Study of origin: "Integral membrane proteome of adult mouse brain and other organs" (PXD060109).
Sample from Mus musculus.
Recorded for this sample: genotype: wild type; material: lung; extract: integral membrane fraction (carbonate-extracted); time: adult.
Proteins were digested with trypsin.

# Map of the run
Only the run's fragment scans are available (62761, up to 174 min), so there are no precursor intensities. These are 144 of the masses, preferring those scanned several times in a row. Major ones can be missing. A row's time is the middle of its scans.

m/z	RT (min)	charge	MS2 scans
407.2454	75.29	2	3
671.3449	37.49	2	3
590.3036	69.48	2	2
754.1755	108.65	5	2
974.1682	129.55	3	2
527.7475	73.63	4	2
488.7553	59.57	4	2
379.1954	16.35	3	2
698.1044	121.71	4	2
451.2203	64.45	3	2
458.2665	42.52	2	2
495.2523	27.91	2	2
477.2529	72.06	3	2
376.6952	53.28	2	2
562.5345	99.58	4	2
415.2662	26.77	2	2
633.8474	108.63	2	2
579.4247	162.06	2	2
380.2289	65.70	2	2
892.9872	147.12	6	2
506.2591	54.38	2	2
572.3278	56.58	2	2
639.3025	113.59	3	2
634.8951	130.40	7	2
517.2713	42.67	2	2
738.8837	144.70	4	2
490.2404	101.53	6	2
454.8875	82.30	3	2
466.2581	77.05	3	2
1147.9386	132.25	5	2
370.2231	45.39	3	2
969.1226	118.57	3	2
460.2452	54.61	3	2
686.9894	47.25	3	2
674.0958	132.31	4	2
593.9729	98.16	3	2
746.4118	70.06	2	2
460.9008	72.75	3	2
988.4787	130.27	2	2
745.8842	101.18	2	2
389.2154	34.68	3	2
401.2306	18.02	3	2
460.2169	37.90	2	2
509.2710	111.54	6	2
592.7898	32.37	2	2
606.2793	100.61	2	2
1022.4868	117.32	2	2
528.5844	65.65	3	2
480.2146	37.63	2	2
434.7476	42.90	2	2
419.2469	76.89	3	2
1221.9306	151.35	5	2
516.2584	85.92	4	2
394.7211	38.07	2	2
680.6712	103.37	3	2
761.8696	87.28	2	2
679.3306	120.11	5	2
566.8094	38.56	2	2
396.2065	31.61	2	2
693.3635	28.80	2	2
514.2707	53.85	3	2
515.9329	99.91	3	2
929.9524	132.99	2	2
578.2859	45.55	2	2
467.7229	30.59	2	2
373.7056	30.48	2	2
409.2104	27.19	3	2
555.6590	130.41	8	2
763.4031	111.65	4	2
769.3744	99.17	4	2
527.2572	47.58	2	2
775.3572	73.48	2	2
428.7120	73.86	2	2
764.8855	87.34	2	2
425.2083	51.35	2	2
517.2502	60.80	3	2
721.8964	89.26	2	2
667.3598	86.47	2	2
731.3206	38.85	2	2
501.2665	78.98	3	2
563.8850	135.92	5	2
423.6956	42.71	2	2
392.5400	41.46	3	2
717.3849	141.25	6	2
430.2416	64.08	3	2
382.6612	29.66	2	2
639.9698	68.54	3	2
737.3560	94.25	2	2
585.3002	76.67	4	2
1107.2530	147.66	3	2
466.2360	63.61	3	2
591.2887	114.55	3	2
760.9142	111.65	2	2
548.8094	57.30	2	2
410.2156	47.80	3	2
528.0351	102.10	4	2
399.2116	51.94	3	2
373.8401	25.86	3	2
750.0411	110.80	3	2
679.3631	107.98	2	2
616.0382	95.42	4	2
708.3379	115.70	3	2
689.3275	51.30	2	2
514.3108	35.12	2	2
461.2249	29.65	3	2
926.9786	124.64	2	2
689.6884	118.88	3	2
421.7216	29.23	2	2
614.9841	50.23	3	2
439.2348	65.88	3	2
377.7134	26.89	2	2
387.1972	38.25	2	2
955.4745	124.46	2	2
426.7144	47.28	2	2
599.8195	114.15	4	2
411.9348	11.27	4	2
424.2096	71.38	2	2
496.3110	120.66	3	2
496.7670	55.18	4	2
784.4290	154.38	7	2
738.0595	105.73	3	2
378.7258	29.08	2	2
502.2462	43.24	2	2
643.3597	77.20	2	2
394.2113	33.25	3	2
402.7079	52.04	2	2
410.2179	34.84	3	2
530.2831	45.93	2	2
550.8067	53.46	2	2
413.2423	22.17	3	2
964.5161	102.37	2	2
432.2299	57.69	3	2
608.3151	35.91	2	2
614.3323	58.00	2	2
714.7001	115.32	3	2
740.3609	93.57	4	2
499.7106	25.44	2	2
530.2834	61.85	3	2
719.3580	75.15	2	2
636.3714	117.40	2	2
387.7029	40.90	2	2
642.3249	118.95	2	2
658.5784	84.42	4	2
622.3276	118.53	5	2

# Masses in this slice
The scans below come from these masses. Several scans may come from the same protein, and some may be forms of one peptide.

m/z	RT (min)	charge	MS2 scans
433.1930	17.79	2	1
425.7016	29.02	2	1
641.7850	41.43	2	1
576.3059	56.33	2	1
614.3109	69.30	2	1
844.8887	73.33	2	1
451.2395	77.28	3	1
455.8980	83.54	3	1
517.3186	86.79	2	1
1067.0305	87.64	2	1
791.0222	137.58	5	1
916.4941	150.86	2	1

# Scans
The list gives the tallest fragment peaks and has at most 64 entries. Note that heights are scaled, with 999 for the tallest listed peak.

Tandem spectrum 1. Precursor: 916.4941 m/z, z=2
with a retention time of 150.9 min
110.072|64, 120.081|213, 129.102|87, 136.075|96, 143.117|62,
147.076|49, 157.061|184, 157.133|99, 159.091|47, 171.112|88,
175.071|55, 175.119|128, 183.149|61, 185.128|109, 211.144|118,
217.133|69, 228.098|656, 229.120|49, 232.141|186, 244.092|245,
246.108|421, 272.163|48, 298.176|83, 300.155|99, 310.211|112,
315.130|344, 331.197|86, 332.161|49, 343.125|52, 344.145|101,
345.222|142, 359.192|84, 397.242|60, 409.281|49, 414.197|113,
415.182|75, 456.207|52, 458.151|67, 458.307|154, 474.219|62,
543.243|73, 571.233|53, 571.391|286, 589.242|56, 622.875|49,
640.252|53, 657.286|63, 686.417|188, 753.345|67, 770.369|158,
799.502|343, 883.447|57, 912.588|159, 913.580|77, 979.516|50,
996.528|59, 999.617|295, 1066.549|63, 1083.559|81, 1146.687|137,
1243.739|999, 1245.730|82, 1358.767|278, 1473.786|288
Interpreted peaks: 120.081 is immonium F; 143.117 is LG-CO internal; 147.076 is a2; 157.061 is b2-H2O; 157.133 is AL-CO internal; 171.112 is LG internal; 175.071 is b2; 175.119 is y1; 185.128 is AL internal; 228.098 is b3-H2O; 229.120 is LD internal; 232.141 is y2; 246.108 is b3; 300.155 is ALD internal; 331.197 is a4; 332.161 is PFS internal; 344.145 is LDD internal; 345.222 is y3; 359.192 is b4; 415.182 is ALDD internal; 456.207 is b5-H2O; 458.307 is y4; 474.219 is b5; 571.233 is b6-H2O; 571.391 is y5; 589.242 is b6; 686.417 is y6; 799.502 is y7; 912.588 is y8; 999.617 is y9; 1146.687 is y10; 1243.739 is y11; 1358.767 is y12; 1473.786 is y13
Proposed peptides:
- SSALDDPFSILDLLLGR (prob. 99%)
From: HCLS1-associated protein X-1 (Hax1, O35387)

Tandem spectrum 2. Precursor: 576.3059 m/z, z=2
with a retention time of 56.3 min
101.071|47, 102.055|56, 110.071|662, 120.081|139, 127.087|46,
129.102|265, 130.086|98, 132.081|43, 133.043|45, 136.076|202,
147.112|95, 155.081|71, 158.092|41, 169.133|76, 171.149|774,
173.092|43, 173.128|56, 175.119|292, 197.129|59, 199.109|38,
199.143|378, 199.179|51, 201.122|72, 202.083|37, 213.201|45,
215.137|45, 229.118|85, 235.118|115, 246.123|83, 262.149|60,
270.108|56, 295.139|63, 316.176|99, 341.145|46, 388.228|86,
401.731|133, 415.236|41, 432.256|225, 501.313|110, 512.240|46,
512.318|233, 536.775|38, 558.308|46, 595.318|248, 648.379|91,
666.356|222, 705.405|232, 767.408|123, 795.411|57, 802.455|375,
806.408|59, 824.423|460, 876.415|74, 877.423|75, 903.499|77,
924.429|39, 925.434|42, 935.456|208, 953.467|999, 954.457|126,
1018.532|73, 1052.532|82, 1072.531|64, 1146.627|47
Interpreted peaks: 102.055 is immonium E; 136.076 is immonium Y; 155.081 is TA-H2O internal; 158.092 is y1-NH3; 171.149 is a2; 173.092 is TA internal; 173.128 is LS-CO internal; 175.119 is y1; 199.143 is b2; 201.122 is LS internal; 229.118 is VE internal; 262.149 is y2; 432.256 is y4; 595.318 is y5; 666.356 is y6; 767.408 is y7; 806.408 is y8-H2O; 824.423 is y8; 935.456 is y9-H2O; 953.467 is y9; 1052.532 is y10
Proposed peptides:
- VVEGTAYGLSR (prob. 99%)
From: Platelet-derived growth factor receptor alpha (Pdgfra, P26618)
Another precursor seems to contribute: HPVSC[Carbamidomethyl]KDTPGFIVNR, charge 3, m/z 576.30; its peaks: 235.118 is b2; 388.228 is y3; 501.313 is y4; 648.379 is y5; 705.405 is y6; 802.455 is y7; 903.499 is y8; 1018.532 is y9; 1146.627 is y10

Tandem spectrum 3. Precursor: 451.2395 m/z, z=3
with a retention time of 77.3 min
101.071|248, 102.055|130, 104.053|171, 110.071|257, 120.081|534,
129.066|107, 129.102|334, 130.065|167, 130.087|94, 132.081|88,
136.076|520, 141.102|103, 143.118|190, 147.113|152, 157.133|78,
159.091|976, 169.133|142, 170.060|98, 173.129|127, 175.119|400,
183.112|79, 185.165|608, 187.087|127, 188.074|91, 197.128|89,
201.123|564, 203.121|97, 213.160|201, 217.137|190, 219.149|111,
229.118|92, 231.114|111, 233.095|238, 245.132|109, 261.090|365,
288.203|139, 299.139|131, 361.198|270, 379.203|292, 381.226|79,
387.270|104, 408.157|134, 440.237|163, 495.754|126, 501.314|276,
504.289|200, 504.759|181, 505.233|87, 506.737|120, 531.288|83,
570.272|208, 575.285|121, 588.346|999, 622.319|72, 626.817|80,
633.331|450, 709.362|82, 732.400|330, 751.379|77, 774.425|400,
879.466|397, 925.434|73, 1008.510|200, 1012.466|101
Interpreted peaks: 102.055 is immonium E; 104.053 is immonium M; 120.081 is immonium F; 129.102 is y1-H2O; 130.087 is y1-NH3; 147.113 is y1; 185.165 is a2; 213.160 is b2; 408.157 is MEF internal; 440.237 is y7(2+); 495.754 is y8-H2O(2+); 504.289 is y4; 504.759 is y8(2+); 626.817 is y10(2+); 633.331 is y5; 732.400 is y6; 879.466 is y7; 1008.510 is y8
Proposed peptides:
- VLMEFVENSRK (prob. 99%)
From: Choline transporter-like protein 1 (Slc44a1, Q6X893)
Another precursor seems to contribute: GAWSNVLR, charge 2, m/z 451.75; its peaks: 129.066 is b2; 175.119 is y1; 288.203 is y2; 387.270 is y3; 501.314 is y4; 588.346 is y5; 774.425 is y6

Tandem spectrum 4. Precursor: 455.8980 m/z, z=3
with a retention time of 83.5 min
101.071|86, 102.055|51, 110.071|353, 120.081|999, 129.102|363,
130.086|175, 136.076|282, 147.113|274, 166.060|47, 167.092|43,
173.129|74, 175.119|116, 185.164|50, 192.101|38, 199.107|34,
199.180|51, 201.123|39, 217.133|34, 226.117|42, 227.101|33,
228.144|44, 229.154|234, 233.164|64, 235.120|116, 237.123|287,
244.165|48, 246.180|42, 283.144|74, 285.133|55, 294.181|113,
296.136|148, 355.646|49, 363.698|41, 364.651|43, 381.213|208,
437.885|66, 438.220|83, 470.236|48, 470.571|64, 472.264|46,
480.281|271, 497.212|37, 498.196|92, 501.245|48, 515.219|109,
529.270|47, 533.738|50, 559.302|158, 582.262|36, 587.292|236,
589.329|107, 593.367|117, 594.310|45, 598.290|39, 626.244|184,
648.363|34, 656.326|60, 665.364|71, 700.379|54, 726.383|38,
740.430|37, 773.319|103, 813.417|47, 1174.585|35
Interpreted peaks: 101.071 is immonium Q; 110.071 is immonium H; 120.081 is immonium F; 129.102 is y1-H2O; 130.086 is y1-NH3; 147.113 is y1; 294.181 is y2; 296.136 is b2; 381.213 is y3; 480.281 is y4; 498.196 is b4; 593.367 is y5; 626.244 is b5; 740.430 is y6; 773.319 is b6
Proposed peptides:
- TH[Carbamidomethyl]SDQFLVSFK (prob. 60%)
- [Carbamidomethyl]-THSDQFLVSFK (prob. 15%)
Positional isomers that this scan does not fully resolve.
From: ATP synthase F(1) complex subunit gamma, mitochondrial (Atp5f1c, Q91VR2), if the peptide is right

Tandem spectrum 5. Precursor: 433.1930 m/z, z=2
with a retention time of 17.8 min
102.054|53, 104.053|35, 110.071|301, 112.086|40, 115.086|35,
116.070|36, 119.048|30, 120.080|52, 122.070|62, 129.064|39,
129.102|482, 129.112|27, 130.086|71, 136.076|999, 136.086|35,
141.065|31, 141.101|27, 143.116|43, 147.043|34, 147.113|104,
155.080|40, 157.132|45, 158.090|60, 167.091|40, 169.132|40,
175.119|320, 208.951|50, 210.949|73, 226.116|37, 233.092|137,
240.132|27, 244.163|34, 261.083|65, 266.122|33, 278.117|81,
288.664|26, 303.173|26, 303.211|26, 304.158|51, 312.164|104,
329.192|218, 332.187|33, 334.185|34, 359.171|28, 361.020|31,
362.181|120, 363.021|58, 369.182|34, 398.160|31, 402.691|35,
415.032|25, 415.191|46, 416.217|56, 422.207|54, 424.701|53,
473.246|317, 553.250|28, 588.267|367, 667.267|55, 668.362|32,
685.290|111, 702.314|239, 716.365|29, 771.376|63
Interpreted peaks: 112.086 is immonium R-NH3; 129.112 is immonium R; 136.076 is immonium Y; 155.080 is PG internal; 158.090 is y1-NH3; 175.119 is y1; 261.083 is b2-NH3; 278.117 is b2; 312.164 is y3-NH3; 329.192 is y3; 416.217 is y4; 473.246 is y5; 588.267 is y6; 685.290 is y7-NH3; 702.314 is y7
Proposed peptides:
- YNDGSPGR (prob. 99%)
From: Choline transporter-like protein 1 (Slc44a1, Q6X893)

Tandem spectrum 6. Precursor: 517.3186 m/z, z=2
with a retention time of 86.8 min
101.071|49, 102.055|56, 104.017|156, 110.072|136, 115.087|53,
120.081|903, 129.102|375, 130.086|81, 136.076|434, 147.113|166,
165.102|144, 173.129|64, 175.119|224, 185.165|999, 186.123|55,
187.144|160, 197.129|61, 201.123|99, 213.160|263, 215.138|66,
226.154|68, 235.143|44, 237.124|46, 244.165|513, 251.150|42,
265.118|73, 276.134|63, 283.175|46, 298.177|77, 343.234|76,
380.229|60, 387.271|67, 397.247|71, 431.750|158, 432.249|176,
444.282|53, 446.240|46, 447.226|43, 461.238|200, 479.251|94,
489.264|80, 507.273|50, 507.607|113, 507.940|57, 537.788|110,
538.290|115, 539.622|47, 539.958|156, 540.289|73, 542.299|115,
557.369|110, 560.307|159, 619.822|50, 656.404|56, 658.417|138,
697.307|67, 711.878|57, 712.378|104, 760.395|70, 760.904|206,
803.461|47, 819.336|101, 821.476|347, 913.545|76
Interpreted peaks: 129.102 is y1-H2O; 130.086 is y1-NH3; 136.076 is immonium Y; 147.113 is y1; 185.165 is a2; 213.160 is b2; 226.154 is y2-H2O; 244.165 is y2; 298.177 is TVP internal; 343.234 is y3; 444.282 is y4; 479.251 is YTLT internal; 557.369 is y5; 658.417 is y6; 803.461 is y7-H2O; 821.476 is y7
Proposed peptides:
- LVYTLTVPK (prob. 99%)
From: Platelet-derived growth factor receptor alpha (Pdgfra, P26618)

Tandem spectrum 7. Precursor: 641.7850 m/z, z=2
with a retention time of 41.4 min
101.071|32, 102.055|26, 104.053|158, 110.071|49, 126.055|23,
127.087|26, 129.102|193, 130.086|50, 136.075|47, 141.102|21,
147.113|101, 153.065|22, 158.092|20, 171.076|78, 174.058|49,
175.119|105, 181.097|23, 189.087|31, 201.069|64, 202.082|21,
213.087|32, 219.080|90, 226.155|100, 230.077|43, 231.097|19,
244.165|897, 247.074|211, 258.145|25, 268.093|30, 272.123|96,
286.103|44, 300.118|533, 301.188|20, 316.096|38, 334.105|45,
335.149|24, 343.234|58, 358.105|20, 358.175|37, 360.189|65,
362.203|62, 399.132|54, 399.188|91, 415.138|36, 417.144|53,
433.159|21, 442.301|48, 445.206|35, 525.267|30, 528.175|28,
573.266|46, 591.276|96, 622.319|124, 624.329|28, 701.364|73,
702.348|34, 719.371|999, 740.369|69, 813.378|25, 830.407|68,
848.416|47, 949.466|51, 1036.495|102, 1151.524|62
Interpreted peaks: 101.071 is immonium Q; 102.055 is immonium E; 104.053 is immonium M; 129.102 is y1-H2O; 130.086 is y1-NH3; 136.075 is immonium Y; 147.113 is y1; 171.076 is ST-H2O internal; 189.087 is ST internal; 213.087 is TE-H2O internal; 219.080 is a2; 231.097 is TE internal; 247.074 is b2; 258.145 is y2-NH3; 316.096 is b3-H2O; 334.105 is b3; 358.175 is PPY internal; 360.189 is y6(2+); 362.203 is y3; 417.144 is b4-H2O; 433.159 is DSTE internal; 445.206 is PPYS internal; 525.267 is y4; 573.266 is PPYSQ internal; 622.319 is y5; 701.364 is y6-H2O; 702.348 is y6-NH3; 719.371 is y6; 830.407 is y7-H2O; 848.416 is y7; 949.466 is y8; 1036.495 is y9; 1151.524 is y10
Proposed peptides:
- MDSTEPPYSQK (prob. 99%)
From: Elongation factor 1-alpha 1 (Eef1a1, P10126)

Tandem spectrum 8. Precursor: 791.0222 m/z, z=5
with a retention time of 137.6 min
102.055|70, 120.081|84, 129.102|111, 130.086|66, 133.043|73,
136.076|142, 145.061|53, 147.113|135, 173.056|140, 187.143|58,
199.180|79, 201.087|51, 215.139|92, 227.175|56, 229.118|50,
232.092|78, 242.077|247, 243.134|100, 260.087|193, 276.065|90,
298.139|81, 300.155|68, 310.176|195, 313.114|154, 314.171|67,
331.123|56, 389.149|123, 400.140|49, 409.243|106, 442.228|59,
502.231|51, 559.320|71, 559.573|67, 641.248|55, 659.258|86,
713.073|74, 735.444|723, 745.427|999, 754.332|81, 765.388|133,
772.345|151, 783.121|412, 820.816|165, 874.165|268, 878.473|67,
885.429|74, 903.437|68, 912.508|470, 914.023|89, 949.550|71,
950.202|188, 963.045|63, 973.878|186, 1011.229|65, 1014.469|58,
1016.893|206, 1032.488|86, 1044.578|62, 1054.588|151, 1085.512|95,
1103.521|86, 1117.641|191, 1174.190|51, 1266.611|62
Interpreted peaks: 102.055 is immonium E; 129.102 is y1-H2O; 130.086 is y1-NH3; 133.043 is immonium C(cam); 136.076 is immonium Y; 145.061 is a2; 147.113 is y1; 173.056 is b2; 187.143 is TL-CO internal; 199.180 is LL-CO internal; 201.087 is EA internal; 215.139 is TL internal; 227.175 is LL internal; 229.118 is LD internal; 232.092 is a3; 242.077 is b3-H2O; 243.134 is LE internal; 260.087 is b3; 276.065 is DC[Carbamidomethyl] internal; 300.155 is ALD internal; 310.176 is y2; 313.114 is b4-H2O; 314.171 is LEA internal; 331.123 is b4; 389.149 is LDC[Carbamidomethyl] internal; 400.140 is b5-H2O; 409.243 is y3; 442.228 is PTDK internal; 502.231 is LDC[Carbamidomethyl]I internal; 659.258 is b8-H2O; 713.073 is y18(3+); 735.444 is y12(2+); 745.427 is y19(3+); 772.345 is b9-H2O; 783.121 is y20(3+); 820.816 is y21(3+); 874.165 is y22(3+); 885.429 is b10-H2O; 903.437 is b10; 912.508 is y23(3+); 950.202 is y24(3+); 973.878 is y25(3+); 1014.469 is b11-H2O; 1016.893 is y26(3+); 1032.488 is b11; 1054.588 is y27(3+); 1085.512 is b12-H2O; 1103.521 is b12; 1117.641 is y19(2+); 1174.190 is y20(2+)
Proposed peptides:
- DGSASGTTLLEALDC[Carbamidomethyl]ILPPTRPTDKPLRLPLQDVYK (prob. 90%)
From: Elongation factor 1-alpha 1 (Eef1a1, P10126)

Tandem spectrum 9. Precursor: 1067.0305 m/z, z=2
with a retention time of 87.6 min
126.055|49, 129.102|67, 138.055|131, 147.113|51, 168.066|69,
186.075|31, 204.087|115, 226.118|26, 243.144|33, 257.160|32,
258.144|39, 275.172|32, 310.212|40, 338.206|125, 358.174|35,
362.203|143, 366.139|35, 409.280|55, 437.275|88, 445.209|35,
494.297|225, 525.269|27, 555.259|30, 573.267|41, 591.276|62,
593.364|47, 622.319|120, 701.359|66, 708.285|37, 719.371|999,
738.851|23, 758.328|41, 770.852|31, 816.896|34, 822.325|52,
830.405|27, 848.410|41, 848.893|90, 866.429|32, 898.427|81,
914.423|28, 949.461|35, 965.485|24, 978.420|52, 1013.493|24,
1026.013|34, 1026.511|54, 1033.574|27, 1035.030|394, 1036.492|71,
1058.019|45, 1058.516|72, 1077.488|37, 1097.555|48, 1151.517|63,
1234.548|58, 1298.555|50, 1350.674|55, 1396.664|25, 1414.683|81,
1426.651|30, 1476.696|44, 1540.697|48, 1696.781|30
Against scan 7, this peptide measures about 850.49 Da heavier. Recurring here: scan 7's y3, y4, y5, y6, y7, y8, y9 and y10. Shifted by that mass: scan 7's b2 to 1097.555 (b10 here).
Interpreted peaks: 129.102 is y1-H2O; 147.113 is y1; 243.144 is NK internal; 257.160 is y2-H2O; 258.144 is y2-NH3; 275.172 is y2; 310.212 is a3; 338.206 is b3; 358.174 is PPY internal; 362.203 is y3; 409.280 is a4; 437.275 is b4; 445.209 is PPYS internal; 494.297 is b5; 525.269 is y4; 573.267 is PPYSQ internal; 593.364 is b6; 622.319 is y5; 701.359 is y6-H2O; 719.371 is y6; 738.851 is y13-CH4SO(2+); 770.852 is y13(2+); 816.896 is y15-CH4SO(2+); 830.405 is y7-H2O; 848.410 is y7; 848.893 is y15(2+); 866.429 is y16-CH4SO(2+); 898.427 is y16(2+); 949.461 is y8; 1035.030 is parent-CH4SO(2+); 1036.492 is y9; 1058.019 is parent-H2O(2+); 1058.516 is parent-NH3(2+); 1097.555 is b10; 1151.517 is y10; 1298.555 is y11; 1396.664 is b13-H2O; 1414.683 is b13; 1426.651 is y12; 1476.696 is y13-CH4SO; 1540.697 is y13; 1696.781 is y15
Proposed peptides:
- [Gln->pyro-Glu]-QLIVGVNKM[Oxidation]DSTEPPYSQK (prob. 99%)
From: Elongation factor 1-alpha 1 (Eef1a1, P10126)

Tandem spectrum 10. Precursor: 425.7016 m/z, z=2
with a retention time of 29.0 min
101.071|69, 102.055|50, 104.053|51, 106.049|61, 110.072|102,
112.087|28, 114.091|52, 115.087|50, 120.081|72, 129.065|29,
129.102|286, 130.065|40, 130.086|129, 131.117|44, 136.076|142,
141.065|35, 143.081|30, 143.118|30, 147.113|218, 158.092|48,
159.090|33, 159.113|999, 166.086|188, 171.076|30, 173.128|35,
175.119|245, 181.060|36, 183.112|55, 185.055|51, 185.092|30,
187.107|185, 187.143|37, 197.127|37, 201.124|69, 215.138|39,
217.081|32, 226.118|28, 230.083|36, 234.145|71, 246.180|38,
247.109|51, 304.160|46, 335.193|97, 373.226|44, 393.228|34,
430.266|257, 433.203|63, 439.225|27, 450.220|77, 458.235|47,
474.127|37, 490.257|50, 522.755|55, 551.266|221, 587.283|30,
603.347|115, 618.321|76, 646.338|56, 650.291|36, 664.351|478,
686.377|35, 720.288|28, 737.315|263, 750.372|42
Interpreted peaks: 102.055 is immonium E; 104.053 is immonium M; 129.102 is y1-H2O; 130.086 is y1-NH3; 147.113 is y1; 173.128 is a2; 183.112 is b2-H2O; 201.124 is b2; 650.291 is y5; 720.288 is y6-NH3; 737.315 is y6
Proposed peptides:
- LSNEEMK (prob. 90%)
From: Serine/threonine-protein kinase RIO3 (Riok3, Q9DBU3)

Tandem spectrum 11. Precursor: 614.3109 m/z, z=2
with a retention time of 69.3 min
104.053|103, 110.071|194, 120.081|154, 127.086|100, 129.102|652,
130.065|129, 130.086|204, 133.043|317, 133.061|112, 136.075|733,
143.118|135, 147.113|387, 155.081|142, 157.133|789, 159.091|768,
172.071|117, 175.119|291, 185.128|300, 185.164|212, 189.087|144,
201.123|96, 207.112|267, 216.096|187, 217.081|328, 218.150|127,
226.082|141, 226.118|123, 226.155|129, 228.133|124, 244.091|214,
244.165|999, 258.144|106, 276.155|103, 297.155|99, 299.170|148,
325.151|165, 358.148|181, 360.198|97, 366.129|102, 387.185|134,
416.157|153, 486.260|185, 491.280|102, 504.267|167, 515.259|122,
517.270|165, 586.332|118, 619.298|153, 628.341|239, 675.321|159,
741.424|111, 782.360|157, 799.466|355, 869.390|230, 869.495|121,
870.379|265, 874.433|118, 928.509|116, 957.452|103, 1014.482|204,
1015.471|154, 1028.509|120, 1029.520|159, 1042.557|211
Interpreted peaks: 110.071 is immonium H; 129.102 is y1-H2O; 130.086 is y1-NH3; 133.043 is immonium C(cam); 147.113 is y1; 201.123 is y2-NH3; 218.150 is y2; 416.157 is b4; 491.280 is y5; 515.259 is y10(2+); 628.341 is y6; 741.424 is y7; 869.495 is y9; 1029.520 is y10
Proposed peptides:
- [Formyl]-GLC[Carbamidomethyl]GAIHSSVAK (prob. 35%)
From: ATP synthase F(1) complex subunit gamma, mitochondrial (Atp5f1c, Q91VR2), if the peptide is right

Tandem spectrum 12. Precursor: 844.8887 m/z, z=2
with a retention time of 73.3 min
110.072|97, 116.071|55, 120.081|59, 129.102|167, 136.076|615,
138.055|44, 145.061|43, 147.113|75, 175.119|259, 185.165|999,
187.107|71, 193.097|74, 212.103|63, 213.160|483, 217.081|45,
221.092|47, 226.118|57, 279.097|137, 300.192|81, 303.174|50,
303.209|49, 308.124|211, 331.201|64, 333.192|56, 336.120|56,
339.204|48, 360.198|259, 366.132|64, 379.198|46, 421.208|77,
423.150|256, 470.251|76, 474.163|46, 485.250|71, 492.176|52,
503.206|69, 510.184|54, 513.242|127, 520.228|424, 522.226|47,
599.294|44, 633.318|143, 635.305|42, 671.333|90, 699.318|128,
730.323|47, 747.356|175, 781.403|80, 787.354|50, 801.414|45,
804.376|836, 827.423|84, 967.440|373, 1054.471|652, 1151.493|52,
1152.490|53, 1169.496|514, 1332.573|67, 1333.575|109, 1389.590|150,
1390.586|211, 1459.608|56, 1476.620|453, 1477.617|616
Interpreted peaks: 136.076 is immonium Y; 145.061 is SG internal; 175.119 is y1; 185.165 is a2; 187.107 is VS internal; 193.097 is GY-CO internal; 213.160 is b2; 221.092 is GY internal; 279.097 is YD internal; 300.192 is b3; 303.174 is y2; 308.124 is SGY internal; 336.120 is GYD internal; 339.204 is b4-H2O; 360.198 is y3; 366.132 is YDS internal; 423.150 is SGYD internal; 503.206 is y4-NH3; 520.228 is y4; 633.318 is y5; 635.305 is b6; 730.323 is y6-NH3; 747.356 is y6; 787.354 is y7-NH3; 804.376 is y7; 967.440 is y8; 1054.471 is y9; 1151.493 is y10-H2O; 1152.490 is y10-H2O M+1; 1169.496 is y10; 1332.573 is y11; 1389.590 is y12; 1390.586 is y12 M+1; 1476.620 is y13; 1477.617 is y13 M+1
Proposed peptides:
- LVSGYDSYGNIC[Carbamidomethyl]GQR (prob. 99%)
From: Choline transporter-like protein 1 (Slc44a1, Q6X893)

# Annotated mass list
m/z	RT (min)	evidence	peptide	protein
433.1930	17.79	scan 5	YNDGSPGR	Slc44a1
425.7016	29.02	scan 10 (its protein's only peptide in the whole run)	LSNEEMK	Riok3 (rests on one peptide)
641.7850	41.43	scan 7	MDSTEPPYSQK	Eef1a1
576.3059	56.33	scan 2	VVEGTAYGLSR	Pdgfra
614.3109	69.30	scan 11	[Formyl]-GLC[Carbamidomethyl]GAIHSSVAK (only a guess)	Atp5f1c, if the peptide is right
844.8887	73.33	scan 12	LVSGYDSYGNIC[Carbamidomethyl]GQR	Slc44a1
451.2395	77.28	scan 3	VLMEFVENSRK	Slc44a1
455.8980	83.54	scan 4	TH[Carbamidomethyl]SDQFLVSFK (uncertain)	Atp5f1c, if the peptide is right
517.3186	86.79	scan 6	LVYTLTVPK	Pdgfra
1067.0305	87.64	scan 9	[Gln->pyro-Glu]-QLIVGVNKM[Oxidation]DSTEPPYSQK	Eef1a1
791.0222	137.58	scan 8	DGSASGTTLLEALDC[Carbamidomethyl]ILPPTRPTDKPLRLPLQDVYK	Eef1a1
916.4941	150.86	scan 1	SSALDDPFSILDLLLGR	Hax1

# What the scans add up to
- Scans 2 and 6: 2 peptides of Platelet-derived growth factor receptor alpha (Pdgfra, P26618). These scans cover residues 271-279 and 607-617 of its 1089 residues.
- Scans 3, 5 and 12: 3 peptides of Choline transporter-like protein 1 (Slc44a1, Q6X893). These scans cover residues 57-71, 606-613 and 620-630 of its 653 residues.
- Scans 7, 8 and 9: 3 peptides of Elongation factor 1-alpha 1 (Eef1a1, P10126). These scans cover residues 147-165 and 220-255 of its 462 residues.